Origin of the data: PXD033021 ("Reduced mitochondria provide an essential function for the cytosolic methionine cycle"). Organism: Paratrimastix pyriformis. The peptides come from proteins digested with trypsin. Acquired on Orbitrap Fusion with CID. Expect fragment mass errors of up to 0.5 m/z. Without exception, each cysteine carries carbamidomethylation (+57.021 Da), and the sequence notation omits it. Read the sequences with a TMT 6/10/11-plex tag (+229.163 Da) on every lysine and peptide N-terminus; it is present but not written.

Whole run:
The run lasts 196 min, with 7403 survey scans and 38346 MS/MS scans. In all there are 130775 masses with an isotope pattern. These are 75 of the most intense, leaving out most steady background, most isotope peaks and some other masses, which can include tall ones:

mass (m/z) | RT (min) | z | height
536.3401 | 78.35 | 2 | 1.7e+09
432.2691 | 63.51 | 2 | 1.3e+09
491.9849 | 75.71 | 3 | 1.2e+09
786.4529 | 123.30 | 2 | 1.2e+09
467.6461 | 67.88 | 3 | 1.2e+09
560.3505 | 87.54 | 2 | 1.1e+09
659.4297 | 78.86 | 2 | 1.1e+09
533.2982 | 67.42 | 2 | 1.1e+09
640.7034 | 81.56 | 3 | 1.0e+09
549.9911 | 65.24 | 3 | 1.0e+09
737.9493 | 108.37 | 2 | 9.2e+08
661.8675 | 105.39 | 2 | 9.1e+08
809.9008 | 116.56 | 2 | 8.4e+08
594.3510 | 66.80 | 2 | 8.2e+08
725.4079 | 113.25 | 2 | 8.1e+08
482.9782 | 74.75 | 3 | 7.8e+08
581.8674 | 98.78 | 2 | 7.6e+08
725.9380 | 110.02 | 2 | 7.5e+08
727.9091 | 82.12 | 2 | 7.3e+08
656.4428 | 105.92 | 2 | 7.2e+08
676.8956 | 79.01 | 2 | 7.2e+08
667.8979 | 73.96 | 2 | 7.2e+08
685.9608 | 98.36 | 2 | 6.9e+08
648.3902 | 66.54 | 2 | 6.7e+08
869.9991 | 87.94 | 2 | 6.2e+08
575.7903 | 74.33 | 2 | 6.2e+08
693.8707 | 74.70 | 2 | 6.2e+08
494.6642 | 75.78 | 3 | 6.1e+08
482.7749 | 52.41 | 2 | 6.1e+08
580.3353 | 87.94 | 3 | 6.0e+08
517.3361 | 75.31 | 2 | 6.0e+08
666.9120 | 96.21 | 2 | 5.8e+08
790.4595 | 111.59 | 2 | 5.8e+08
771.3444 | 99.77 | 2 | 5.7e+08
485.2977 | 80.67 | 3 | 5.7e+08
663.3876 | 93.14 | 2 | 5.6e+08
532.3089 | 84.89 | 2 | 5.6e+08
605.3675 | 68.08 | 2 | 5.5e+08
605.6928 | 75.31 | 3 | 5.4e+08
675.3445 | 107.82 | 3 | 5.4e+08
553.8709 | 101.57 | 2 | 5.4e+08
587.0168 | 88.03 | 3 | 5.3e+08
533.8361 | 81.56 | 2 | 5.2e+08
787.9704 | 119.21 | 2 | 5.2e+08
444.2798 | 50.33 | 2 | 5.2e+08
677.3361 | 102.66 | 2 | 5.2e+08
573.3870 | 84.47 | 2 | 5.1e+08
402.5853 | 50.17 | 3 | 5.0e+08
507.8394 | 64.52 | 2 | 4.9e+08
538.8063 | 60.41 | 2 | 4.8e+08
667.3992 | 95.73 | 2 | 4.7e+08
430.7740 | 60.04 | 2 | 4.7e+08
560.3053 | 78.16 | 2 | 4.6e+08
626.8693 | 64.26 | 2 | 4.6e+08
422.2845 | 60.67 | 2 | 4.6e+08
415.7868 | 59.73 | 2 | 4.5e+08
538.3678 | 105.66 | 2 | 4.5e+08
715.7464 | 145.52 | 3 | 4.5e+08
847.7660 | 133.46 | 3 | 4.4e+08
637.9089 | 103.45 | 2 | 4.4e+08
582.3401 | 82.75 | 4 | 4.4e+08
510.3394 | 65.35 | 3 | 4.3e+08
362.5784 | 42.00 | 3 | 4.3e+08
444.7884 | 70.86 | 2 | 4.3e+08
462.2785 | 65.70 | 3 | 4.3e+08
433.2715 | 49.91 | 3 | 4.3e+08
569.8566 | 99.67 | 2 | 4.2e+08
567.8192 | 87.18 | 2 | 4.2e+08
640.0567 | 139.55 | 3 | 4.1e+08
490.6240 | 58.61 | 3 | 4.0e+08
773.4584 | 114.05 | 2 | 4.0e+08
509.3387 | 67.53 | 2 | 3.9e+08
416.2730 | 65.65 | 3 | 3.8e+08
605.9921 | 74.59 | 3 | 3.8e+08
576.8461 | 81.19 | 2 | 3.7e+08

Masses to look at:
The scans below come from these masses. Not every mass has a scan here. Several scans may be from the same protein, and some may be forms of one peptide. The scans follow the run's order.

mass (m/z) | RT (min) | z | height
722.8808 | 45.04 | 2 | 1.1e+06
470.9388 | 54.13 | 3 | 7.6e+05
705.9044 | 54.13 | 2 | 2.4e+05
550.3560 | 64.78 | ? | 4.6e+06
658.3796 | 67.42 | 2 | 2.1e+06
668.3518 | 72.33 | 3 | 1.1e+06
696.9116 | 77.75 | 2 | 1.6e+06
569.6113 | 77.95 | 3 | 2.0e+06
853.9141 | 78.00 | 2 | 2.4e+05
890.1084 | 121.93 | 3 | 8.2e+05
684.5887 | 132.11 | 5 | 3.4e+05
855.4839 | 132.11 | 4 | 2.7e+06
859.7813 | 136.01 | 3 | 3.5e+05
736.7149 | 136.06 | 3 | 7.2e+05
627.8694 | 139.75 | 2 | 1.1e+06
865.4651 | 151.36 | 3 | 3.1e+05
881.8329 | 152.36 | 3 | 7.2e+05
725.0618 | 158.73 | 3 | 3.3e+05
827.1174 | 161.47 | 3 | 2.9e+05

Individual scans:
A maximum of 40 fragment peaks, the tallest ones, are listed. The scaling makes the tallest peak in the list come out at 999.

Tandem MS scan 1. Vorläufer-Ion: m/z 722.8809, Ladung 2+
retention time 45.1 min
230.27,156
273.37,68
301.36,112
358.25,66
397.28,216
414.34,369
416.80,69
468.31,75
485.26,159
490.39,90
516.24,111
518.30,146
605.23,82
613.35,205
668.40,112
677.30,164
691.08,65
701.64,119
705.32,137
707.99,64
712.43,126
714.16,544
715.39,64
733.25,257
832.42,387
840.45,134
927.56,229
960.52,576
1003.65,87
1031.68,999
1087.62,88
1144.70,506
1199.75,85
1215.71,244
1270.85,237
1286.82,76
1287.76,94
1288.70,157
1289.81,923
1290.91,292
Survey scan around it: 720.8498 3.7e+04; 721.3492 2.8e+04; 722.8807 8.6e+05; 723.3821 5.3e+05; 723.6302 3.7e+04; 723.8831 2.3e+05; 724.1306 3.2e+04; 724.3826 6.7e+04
ID: AGCSQVQAPAAR (99%)
Protein: Linear gramicidin synthase subunit C (PAPYR_2616, A0ABQ8UQN4)
Matched peaks: 273.37 is a1, 301.36 is b1, 358.25 is b2, 397.28 is y4-NH3, 414.34 is y4, 468.31 is y5-NH3, 485.26 is y5, 490.39 is a3, 518.30 is b3, 605.23 is b4, 613.35 is y6, 705.32 is a5, 712.43 is y7, 714.16 is p-H2O++, 733.25 is b5, 832.42 is b6, 840.45 is y8, 927.56 is y9, 960.52 is b7, 1003.65 is a8, 1031.68 is b8, 1087.62 is y10, 1144.70 is y11, 1199.75 is b10, 1270.85 is b11

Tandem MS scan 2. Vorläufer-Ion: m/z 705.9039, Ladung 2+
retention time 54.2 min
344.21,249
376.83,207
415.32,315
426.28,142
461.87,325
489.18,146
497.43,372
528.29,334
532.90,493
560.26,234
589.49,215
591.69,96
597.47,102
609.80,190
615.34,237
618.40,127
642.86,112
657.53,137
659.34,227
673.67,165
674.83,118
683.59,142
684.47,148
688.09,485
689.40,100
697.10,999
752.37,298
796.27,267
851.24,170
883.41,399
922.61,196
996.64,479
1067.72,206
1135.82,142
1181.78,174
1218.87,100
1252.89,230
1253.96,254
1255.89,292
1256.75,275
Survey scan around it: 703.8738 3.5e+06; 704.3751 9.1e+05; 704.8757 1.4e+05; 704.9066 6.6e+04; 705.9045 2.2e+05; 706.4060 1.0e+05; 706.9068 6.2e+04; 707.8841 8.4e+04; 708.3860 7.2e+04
ID: NALSHVAAAATR (99%)
Protein: Cytoplasmic dynein 2 heavy chain 1 (PAPYR_7168, A0ABQ8UDJ7)
Matched peaks: 344.21 is b1, 415.32 is b2, 426.28 is b6++, 461.87 is b7++, 489.18 is y5, 497.43 is b8++, 528.29 is b3, 532.90 is b9++, 560.26 is y6, 597.47 is b4-H2O, 615.34 is b4, 659.34 is y7, 697.10 is p-H2O++, 752.37 is b5, 796.27 is y8, 883.41 is y9, 922.61 is b7, 996.64 is y10

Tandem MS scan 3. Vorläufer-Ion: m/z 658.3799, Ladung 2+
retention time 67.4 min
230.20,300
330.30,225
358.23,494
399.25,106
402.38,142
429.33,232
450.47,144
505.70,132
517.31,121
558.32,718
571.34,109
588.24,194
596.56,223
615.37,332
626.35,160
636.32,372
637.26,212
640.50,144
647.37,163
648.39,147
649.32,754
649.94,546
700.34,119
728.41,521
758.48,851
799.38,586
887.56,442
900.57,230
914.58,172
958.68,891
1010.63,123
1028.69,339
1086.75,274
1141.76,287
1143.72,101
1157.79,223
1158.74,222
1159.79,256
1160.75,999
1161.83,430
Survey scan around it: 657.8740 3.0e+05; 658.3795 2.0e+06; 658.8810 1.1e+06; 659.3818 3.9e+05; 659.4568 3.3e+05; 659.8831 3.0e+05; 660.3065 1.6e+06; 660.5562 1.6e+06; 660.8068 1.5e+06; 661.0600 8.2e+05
ID: QAEGLATQLR (99%)
Protein: Linear gramicidin synthase subunit C (PAPYR_2616, A0ABQ8UQN4)
Matched peaks: 330.30 is a1, 358.23 is b1, 399.25 is y3-NH3, 429.33 is b2, 517.31 is y4, 558.32 is b3, 571.34 is y5-NH3, 588.24 is y5, 615.37 is b4, 649.32 is p-H2O++, 728.41 is b5, 758.48 is y7, 799.38 is b6, 887.56 is y8, 900.57 is b7, 958.68 is y9, 1010.63 is b8-H2O, 1028.69 is b8, 1141.76 is b9

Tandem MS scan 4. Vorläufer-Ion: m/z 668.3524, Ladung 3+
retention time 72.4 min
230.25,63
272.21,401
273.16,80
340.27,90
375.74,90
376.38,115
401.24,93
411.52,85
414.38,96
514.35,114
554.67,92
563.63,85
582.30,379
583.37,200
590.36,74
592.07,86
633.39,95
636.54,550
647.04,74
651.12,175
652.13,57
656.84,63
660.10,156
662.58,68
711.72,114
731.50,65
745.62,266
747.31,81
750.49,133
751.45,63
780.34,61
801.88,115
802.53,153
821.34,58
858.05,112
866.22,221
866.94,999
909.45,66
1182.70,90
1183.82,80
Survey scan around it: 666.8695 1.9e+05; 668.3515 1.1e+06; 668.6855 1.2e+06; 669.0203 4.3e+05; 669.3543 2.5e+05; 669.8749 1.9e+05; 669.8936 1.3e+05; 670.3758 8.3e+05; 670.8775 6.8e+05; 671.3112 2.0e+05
ID: ALPAPAAGSEEEHIEPR (99%)
Protein: Linear gramicidin synthase subunit C (PAPYR_2616, A0ABQ8UQN4)
Matched peaks: 272.21 is y2, 340.27 is b5++, 401.24 is y3, 411.52 is b7++, 414.38 is b2, 514.35 is y4, 563.63 is y9++, 582.30 is b4, 592.07 is y10++, 633.39 is y5-H2O, 711.72 is y13++, 745.62 is b13++, 747.31 is y14++, 750.49 is b6, 751.45 is b6 M+1, 780.34 is y6, 801.88 is b14++, 909.45 is y7, 1182.70 is y10, 1183.82 is y10 M+1

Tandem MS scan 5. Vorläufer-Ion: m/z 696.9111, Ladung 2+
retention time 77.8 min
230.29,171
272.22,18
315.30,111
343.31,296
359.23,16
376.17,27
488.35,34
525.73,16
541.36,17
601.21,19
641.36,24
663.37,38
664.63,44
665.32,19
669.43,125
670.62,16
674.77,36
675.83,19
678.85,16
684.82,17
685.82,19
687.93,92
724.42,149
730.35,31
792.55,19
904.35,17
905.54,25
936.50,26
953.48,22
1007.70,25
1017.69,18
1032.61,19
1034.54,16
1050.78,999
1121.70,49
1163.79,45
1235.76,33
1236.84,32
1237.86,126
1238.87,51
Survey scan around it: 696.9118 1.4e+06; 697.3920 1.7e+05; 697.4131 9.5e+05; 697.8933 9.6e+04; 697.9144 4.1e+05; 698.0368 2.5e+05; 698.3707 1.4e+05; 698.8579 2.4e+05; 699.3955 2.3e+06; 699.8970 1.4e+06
ID: LPTQPGIANPR (95%)
Protein: Linear gramicidin synthase subunit C (PAPYR_2616, A0ABQ8UQN4)
Matched peaks: 272.22 is y2, 315.30 is a1, 343.31 is b1, 541.36 is b3, 641.36 is a4, 669.43 is b4, 670.62 is b4 M+1, 687.93 is p-H2O++, 724.42 is y7, 953.48 is y9, 1007.70 is b8, 1032.61 is y10-H2O, 1050.78 is y10, 1121.70 is b9

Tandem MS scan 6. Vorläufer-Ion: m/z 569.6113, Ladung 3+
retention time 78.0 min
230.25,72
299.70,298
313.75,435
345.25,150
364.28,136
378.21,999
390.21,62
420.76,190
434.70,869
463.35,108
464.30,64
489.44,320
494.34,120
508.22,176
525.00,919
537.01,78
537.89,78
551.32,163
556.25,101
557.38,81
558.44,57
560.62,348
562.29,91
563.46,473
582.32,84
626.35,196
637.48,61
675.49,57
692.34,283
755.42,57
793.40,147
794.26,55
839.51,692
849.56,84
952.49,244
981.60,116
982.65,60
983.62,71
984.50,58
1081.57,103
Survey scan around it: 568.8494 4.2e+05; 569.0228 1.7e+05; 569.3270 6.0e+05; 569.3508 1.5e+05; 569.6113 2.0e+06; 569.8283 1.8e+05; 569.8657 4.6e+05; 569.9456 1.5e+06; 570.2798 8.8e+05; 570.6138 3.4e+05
ID: CVHELFEECVR (99%)
Protein: Linear gramicidin synthase subunit C (PAPYR_2616, A0ABQ8UQN4)
Matched peaks: 313.75 is b3++, 378.21 is b4++, 390.21 is b1, 434.70 is b5++, 489.44 is b2, 508.22 is b6++, 563.46 is y4, 626.35 is b3, 637.48 is b8++, 675.49 is y5-NH3, 692.34 is y5, 755.42 is b4, 839.51 is y6, 952.49 is y7, 1081.57 is y8

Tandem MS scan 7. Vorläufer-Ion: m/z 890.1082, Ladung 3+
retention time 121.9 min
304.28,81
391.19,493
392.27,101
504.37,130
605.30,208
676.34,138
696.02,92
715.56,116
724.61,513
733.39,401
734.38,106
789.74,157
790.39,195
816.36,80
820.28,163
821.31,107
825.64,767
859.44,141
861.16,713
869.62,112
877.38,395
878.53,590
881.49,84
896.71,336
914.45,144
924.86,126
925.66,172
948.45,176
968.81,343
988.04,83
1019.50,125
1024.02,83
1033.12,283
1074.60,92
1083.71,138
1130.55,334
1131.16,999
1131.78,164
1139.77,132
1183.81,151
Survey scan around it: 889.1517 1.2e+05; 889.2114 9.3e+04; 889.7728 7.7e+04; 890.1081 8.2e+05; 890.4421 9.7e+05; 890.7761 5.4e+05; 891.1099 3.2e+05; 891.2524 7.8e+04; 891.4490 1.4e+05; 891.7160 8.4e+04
ID: GASSEGPVFTDLGMAAAGSGATISER (90%)
Protein: Linear gramicidin synthase subunit C (PAPYR_2616, A0ABQ8UQN4)
Matched peaks: 304.28 is y2, 391.19 is y3, 392.27 is y3 M+1, 504.37 is y4 or a4, 605.30 is y5, 676.34 is y6, 715.56 is b13-H2O++, 724.61 is b13++, 733.39 is y7, 734.38 is y7 M+1, 789.74 is b14++, 816.36 is b15-H2O++, 820.28 is y8, 821.31 is y8 M+1, 825.64 is b15++, 859.44 is y9-H2O, 861.16 is b16++, 877.38 is y9, 896.71 is b17++, 914.45 is b8, 924.86 is b18++, 948.45 is y10, 968.81 is b19++, 988.04 is b20-H2O++, 1019.50 is y11, 1130.55 is b23-H2O++, 1139.77 is b23++

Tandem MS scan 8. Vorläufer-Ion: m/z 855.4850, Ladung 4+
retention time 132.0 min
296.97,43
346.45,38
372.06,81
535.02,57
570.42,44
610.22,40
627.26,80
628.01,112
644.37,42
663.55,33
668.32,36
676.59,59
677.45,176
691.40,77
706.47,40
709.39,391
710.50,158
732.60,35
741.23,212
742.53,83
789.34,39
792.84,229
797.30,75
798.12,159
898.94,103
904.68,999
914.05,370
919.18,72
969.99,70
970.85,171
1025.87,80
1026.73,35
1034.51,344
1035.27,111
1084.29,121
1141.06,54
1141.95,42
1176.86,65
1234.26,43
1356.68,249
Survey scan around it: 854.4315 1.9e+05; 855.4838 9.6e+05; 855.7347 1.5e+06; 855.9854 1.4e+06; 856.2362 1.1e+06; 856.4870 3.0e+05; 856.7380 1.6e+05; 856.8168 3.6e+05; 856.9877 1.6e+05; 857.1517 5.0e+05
ID: AAHTVPFDANVQILEGDALITVGDKPIR (90%)
Protein: Cytoplasmic dynein 2 heavy chain 1 (PAPYR_7168, A0ABQ8UDJ7)
Matched peaks: 372.06 is b2 or y4++, 535.02 is b8++, 570.42 is b9++, 610.22 is b4, 627.26 is b10++, 691.40 is b5-H2O, 706.47 is y11++, 709.39 is b5, 710.50 is b5 M+1, 741.23 is b12++, 742.53 is y4, 792.84 is y13++, 969.99 is y16++, 1034.51 is y17++

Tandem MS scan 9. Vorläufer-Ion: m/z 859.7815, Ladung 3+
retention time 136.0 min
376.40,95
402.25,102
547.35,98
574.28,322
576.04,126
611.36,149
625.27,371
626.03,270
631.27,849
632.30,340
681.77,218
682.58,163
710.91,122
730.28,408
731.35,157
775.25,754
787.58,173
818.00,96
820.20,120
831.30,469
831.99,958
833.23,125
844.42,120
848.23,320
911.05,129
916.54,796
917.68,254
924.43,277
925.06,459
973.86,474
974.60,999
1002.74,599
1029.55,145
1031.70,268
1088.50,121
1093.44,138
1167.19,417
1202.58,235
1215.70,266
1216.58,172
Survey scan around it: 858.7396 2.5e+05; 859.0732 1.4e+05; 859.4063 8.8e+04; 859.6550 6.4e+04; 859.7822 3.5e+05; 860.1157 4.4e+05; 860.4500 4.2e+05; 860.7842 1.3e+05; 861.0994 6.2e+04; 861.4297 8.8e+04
ID: HMQPCPIGVLGELWVGGDGVAR (99%)
Protein: Linear gramicidin synthase subunit C (PAPYR_2616, A0ABQ8UQN4)
Matched peaks: 402.25 is y4, 547.35 is b7++, 574.28 is y6, 576.04 is b8++, 625.27 is b9++, 631.27 is y7, 632.30 is y7 M+1, 681.77 is b10++, 730.28 is y8, 731.35 is y8 M+1, 775.25 is b12++, 831.30 is b13++, 848.23 is y17++, 916.54 is y9, 917.68 is y9 M+1, 924.43 is b14++, 973.86 is b15++, 1002.74 is b16++, 1029.55 is y10, 1088.50 is b18++, 1093.44 is b7, 1202.58 is b21++, 1215.70 is y12, 1216.58 is y12 M+1

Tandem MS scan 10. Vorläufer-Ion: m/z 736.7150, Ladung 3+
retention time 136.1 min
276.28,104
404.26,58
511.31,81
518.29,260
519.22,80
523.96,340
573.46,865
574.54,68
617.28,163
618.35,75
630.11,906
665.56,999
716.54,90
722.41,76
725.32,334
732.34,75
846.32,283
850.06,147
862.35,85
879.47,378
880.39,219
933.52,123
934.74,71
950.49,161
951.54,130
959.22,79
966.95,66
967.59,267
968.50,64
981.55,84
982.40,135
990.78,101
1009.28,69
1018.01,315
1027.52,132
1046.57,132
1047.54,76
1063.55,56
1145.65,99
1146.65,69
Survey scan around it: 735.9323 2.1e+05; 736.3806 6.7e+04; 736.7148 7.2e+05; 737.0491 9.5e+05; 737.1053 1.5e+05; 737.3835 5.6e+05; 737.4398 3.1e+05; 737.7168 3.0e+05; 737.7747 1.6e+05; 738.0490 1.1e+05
ID: NQN[+0.9840]GGTMIVLAFDVNQTR (65%); else N[+0.9840]QNGGTMIVLAFDVNQTR (20%); else NQ[+0.9840]NGGTMIVLAFDVNQTR (10%)
Positional isomers that this scan does not fully resolve.
Protein: Cytoplasmic dynein 2 heavy chain 1 (PAPYR_7168, A0ABQ8UDJ7)
Matched peaks for the first candidate: 276.28 is y2, 404.26 is y3, 518.29 is y4, 519.22 is y4 M+1, 573.46 is b9++, 617.28 is y5, 618.35 is y5 M+1, 630.11 is b10++, 665.56 is b11++, 732.34 is y6, 846.32 is b14++, 862.35 is y7-NH3, 879.47 is y7, 880.39 is y7 M+1, 950.49 is y8, 966.95 is b16++, 1018.01 is b17++, 1046.57 is b8, 1047.54 is b8 M+1, 1063.55 is y9, 1145.65 is b9, 1146.65 is b9 M+1

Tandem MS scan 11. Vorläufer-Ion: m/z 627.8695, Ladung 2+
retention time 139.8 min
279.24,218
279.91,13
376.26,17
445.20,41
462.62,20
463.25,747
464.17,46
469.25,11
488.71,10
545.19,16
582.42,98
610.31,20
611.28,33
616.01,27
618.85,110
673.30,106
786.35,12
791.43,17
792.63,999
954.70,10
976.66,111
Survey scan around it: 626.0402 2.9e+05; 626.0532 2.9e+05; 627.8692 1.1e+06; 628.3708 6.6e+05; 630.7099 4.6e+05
ID: APALPIPSPY (99%)
Protein: Linear gramicidin synthase subunit C (PAPYR_2616, A0ABQ8UQN4)
Matched peaks: 279.24 is y2, 445.20 is y4-H2O, 463.25 is y4, 464.17 is y4 M+1, 582.42 is b4, 618.85 is p-H2O++, 673.30 is y6, 792.63 is b6, 976.66 is b8

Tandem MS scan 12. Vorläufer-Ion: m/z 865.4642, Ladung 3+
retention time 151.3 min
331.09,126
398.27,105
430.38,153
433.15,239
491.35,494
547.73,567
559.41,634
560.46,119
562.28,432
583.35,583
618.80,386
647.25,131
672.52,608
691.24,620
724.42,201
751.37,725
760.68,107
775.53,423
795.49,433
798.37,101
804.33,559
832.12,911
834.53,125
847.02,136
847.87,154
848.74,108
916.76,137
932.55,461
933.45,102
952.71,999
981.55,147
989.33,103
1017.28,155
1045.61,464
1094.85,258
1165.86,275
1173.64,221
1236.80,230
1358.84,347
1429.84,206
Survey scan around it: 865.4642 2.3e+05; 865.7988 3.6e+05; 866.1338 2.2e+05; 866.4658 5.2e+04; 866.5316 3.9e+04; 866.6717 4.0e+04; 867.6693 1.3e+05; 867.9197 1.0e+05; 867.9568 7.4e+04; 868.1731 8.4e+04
ID: AAPIAAAWLAAGQQLQIEEEER (99%)
Protein: Linear gramicidin synthase subunit C (PAPYR_2616, A0ABQ8UQN4)
Matched peaks: 398.27 is b7++, 433.15 is y3, 562.28 is y4, 618.80 is b11++, 647.25 is b12++, 691.24 is y5, 724.42 is b6, 775.53 is b14++, 795.49 is b7, 798.37 is y14-H2O++, 804.33 is y6, 832.12 is b15++, 932.55 is y7, 933.45 is y7 M+1, 952.71 is b17++, 981.55 is b8, 1017.28 is b18++, 1045.61 is y8, 1094.85 is b9, 1165.86 is b10, 1173.64 is y9, 1236.80 is b11, 1358.84 is y11, 1429.84 is y12

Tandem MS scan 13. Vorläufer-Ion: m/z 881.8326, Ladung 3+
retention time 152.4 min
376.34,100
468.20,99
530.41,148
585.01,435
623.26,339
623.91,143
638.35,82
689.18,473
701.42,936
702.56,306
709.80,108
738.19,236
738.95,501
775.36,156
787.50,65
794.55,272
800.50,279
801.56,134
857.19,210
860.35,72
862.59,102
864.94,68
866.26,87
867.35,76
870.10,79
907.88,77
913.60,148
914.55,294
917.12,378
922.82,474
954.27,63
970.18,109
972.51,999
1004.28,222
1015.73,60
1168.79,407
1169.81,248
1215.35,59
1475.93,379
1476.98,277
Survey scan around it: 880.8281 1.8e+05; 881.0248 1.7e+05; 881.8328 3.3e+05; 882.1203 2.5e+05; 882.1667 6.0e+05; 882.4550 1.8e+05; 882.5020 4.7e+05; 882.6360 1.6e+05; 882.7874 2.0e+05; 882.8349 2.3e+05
ID: AGLESNLPAYMVPSAIVPIDK (90%)
Protein: Linear gramicidin synthase subunit C (PAPYR_2616, A0ABQ8UQN4)
Matched peaks: 376.34 is y1, 585.01 is y9++, 623.26 is b10++, 689.18 is b11++, 701.42 is y4, 702.56 is y4 M+1, 738.19 is b12++, 800.50 is y5, 857.19 is b15-H2O++ or y14-NH3++, 866.26 is b15++, 913.60 is y6, 914.55 is b7, 922.82 is b16++, 970.18 is y16-H2O++, 972.51 is b17++, 1168.79 is y9, 1169.81 is y9 M+1, 1475.93 is b12, 1476.98 is b12 M+1

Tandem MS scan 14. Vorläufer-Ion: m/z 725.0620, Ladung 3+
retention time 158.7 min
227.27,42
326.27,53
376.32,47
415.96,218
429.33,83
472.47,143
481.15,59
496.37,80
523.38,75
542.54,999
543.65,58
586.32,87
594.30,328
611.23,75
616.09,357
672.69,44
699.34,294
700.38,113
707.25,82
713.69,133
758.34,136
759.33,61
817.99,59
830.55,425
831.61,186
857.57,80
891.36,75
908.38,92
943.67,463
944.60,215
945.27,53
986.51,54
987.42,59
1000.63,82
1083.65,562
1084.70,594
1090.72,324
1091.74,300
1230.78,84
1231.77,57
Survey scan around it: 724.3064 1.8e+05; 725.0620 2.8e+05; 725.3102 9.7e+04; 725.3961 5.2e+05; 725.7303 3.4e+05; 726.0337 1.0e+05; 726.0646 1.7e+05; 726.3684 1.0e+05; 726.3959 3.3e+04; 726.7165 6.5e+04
ID: ELNLMLFPEVFDHIAR (99%)
Protein: Cytoplasmic dynein 2 heavy chain 1 (PAPYR_7168, A0ABQ8UDJ7)
Matched peaks: 415.96 is b5++, 429.33 is y7++, 472.47 is b2, 496.37 is y4, 542.54 is y9++, 586.32 is b3, 594.30 is b8++, 616.09 is y10++, 672.69 is y11++, 699.34 is b10-H2O++ or b4, 758.34 is y6, 759.33 is y6 M+1, 830.55 is b5, 831.61 is b5 M+1, 857.57 is y7, 908.38 is y15++ or b13++, 943.67 is b6, 944.60 is b6 M+1, 986.51 is y8, 1083.65 is y9, 1090.72 is b7, 1230.78 is y10, 1231.77 is y10 M+1

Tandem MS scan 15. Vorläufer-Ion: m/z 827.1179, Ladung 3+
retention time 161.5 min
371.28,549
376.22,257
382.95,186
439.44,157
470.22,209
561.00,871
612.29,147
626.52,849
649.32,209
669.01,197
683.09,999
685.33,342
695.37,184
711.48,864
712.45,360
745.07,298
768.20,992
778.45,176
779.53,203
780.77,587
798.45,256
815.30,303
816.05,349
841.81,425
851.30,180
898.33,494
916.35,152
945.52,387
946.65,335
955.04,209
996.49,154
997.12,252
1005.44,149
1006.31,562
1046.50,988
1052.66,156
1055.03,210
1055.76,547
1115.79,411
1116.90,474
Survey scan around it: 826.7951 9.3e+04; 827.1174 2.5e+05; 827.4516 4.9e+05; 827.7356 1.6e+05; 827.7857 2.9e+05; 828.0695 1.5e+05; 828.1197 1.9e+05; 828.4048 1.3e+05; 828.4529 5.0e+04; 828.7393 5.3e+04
ID: GAGPHDIQDMLGLFINTVPVR (99%)
Protein: Linear gramicidin synthase subunit C (PAPYR_2616, A0ABQ8UQN4)
Matched peaks: 371.28 is y3, 382.95 is b6++, 439.44 is b7++, 470.22 is y4, 561.00 is b9++, 626.52 is b10++, 649.32 is b5, 683.09 is b11++, 685.33 is y6, 711.48 is b12++, 768.20 is b13++, 798.45 is y7, 841.81 is b14++, 898.33 is b15++, 916.35 is y16++, 945.52 is y8, 955.04 is b16++, 996.49 is b17-H2O++, 1005.44 is b8 or b17++, 1052.66 is y19-H2O++, 1055.03 is b18++

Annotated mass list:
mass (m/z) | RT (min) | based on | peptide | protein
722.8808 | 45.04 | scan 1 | AGCSQVQAPAAR | Linear gramicidin synthase subunit C (A0ABQ8UQN4)
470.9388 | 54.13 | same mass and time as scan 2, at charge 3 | NALSHVAAAATR | Cytoplasmic dynein 2 heavy chain 1 (A0ABQ8UDJ7)
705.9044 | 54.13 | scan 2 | NALSHVAAAATR | Cytoplasmic dynein 2 heavy chain 1 (A0ABQ8UDJ7)
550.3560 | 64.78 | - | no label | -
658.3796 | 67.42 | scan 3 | QAEGLATQLR | Linear gramicidin synthase subunit C (A0ABQ8UQN4)
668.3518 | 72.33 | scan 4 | ALPAPAAGSEEEHIEPR | Linear gramicidin synthase subunit C (A0ABQ8UQN4)
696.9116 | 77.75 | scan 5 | LPTQPGIANPR | Linear gramicidin synthase subunit C (A0ABQ8UQN4)
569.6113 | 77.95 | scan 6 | CVHELFEECVR | Linear gramicidin synthase subunit C (A0ABQ8UQN4)
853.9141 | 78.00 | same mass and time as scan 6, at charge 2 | CVHELFEECVR | Linear gramicidin synthase subunit C (A0ABQ8UQN4)
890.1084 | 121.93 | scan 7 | GASSEGPVFTDLGMAAAGSGATISER | Linear gramicidin synthase subunit C (A0ABQ8UQN4)
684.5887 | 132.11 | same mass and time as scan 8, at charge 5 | AAHTVPFDANVQILEGDALITVGDKPIR | Cytoplasmic dynein 2 heavy chain 1 (A0ABQ8UDJ7)
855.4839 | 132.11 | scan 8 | AAHTVPFDANVQILEGDALITVGDKPIR | Cytoplasmic dynein 2 heavy chain 1 (A0ABQ8UDJ7)
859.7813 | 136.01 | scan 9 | HMQPCPIGVLGELWVGGDGVAR | Linear gramicidin synthase subunit C (A0ABQ8UQN4)
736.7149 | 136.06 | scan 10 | NQN[+0.9840]GGTMIVLAFDVNQTR (site uncertain) | Cytoplasmic dynein 2 heavy chain 1 (A0ABQ8UDJ7)
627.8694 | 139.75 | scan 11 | APALPIPSPY | Linear gramicidin synthase subunit C (A0ABQ8UQN4)
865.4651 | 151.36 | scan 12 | AAPIAAAWLAAGQQLQIEEEER | Linear gramicidin synthase subunit C (A0ABQ8UQN4)
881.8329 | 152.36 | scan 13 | AGLESNLPAYMVPSAIVPIDK | Linear gramicidin synthase subunit C (A0ABQ8UQN4)
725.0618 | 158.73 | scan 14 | ELNLMLFPEVFDHIAR | Cytoplasmic dynein 2 heavy chain 1 (A0ABQ8UDJ7)
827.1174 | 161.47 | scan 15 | GAGPHDIQDMLGLFINTVPVR | Linear gramicidin synthase subunit C (A0ABQ8UQN4)

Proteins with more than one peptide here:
- Scans 1, 3, 4, 5, 6, 7, 9, 11, 12, 13 and 15: 11 peptides of Linear gramicidin synthase subunit C (PAPYR_2616, A0ABQ8UQN4). These scans cover residues 5788-5797, 5880-5891, 6299-6315, 6547-6557, 7669-7690, 7816-7836, 8816-8825, 8932-8952, 10124-10134, 10263-10284 and 10386-10411 of its 11905 residues.
- Scans 2, 8, 10 and 14: 4 peptides of Cytoplasmic dynein 2 heavy chain 1 (PAPYR_7168, A0ABQ8UDJ7). These scans cover residues 42-87, 209-220 and 714-729 of its 1540 residues.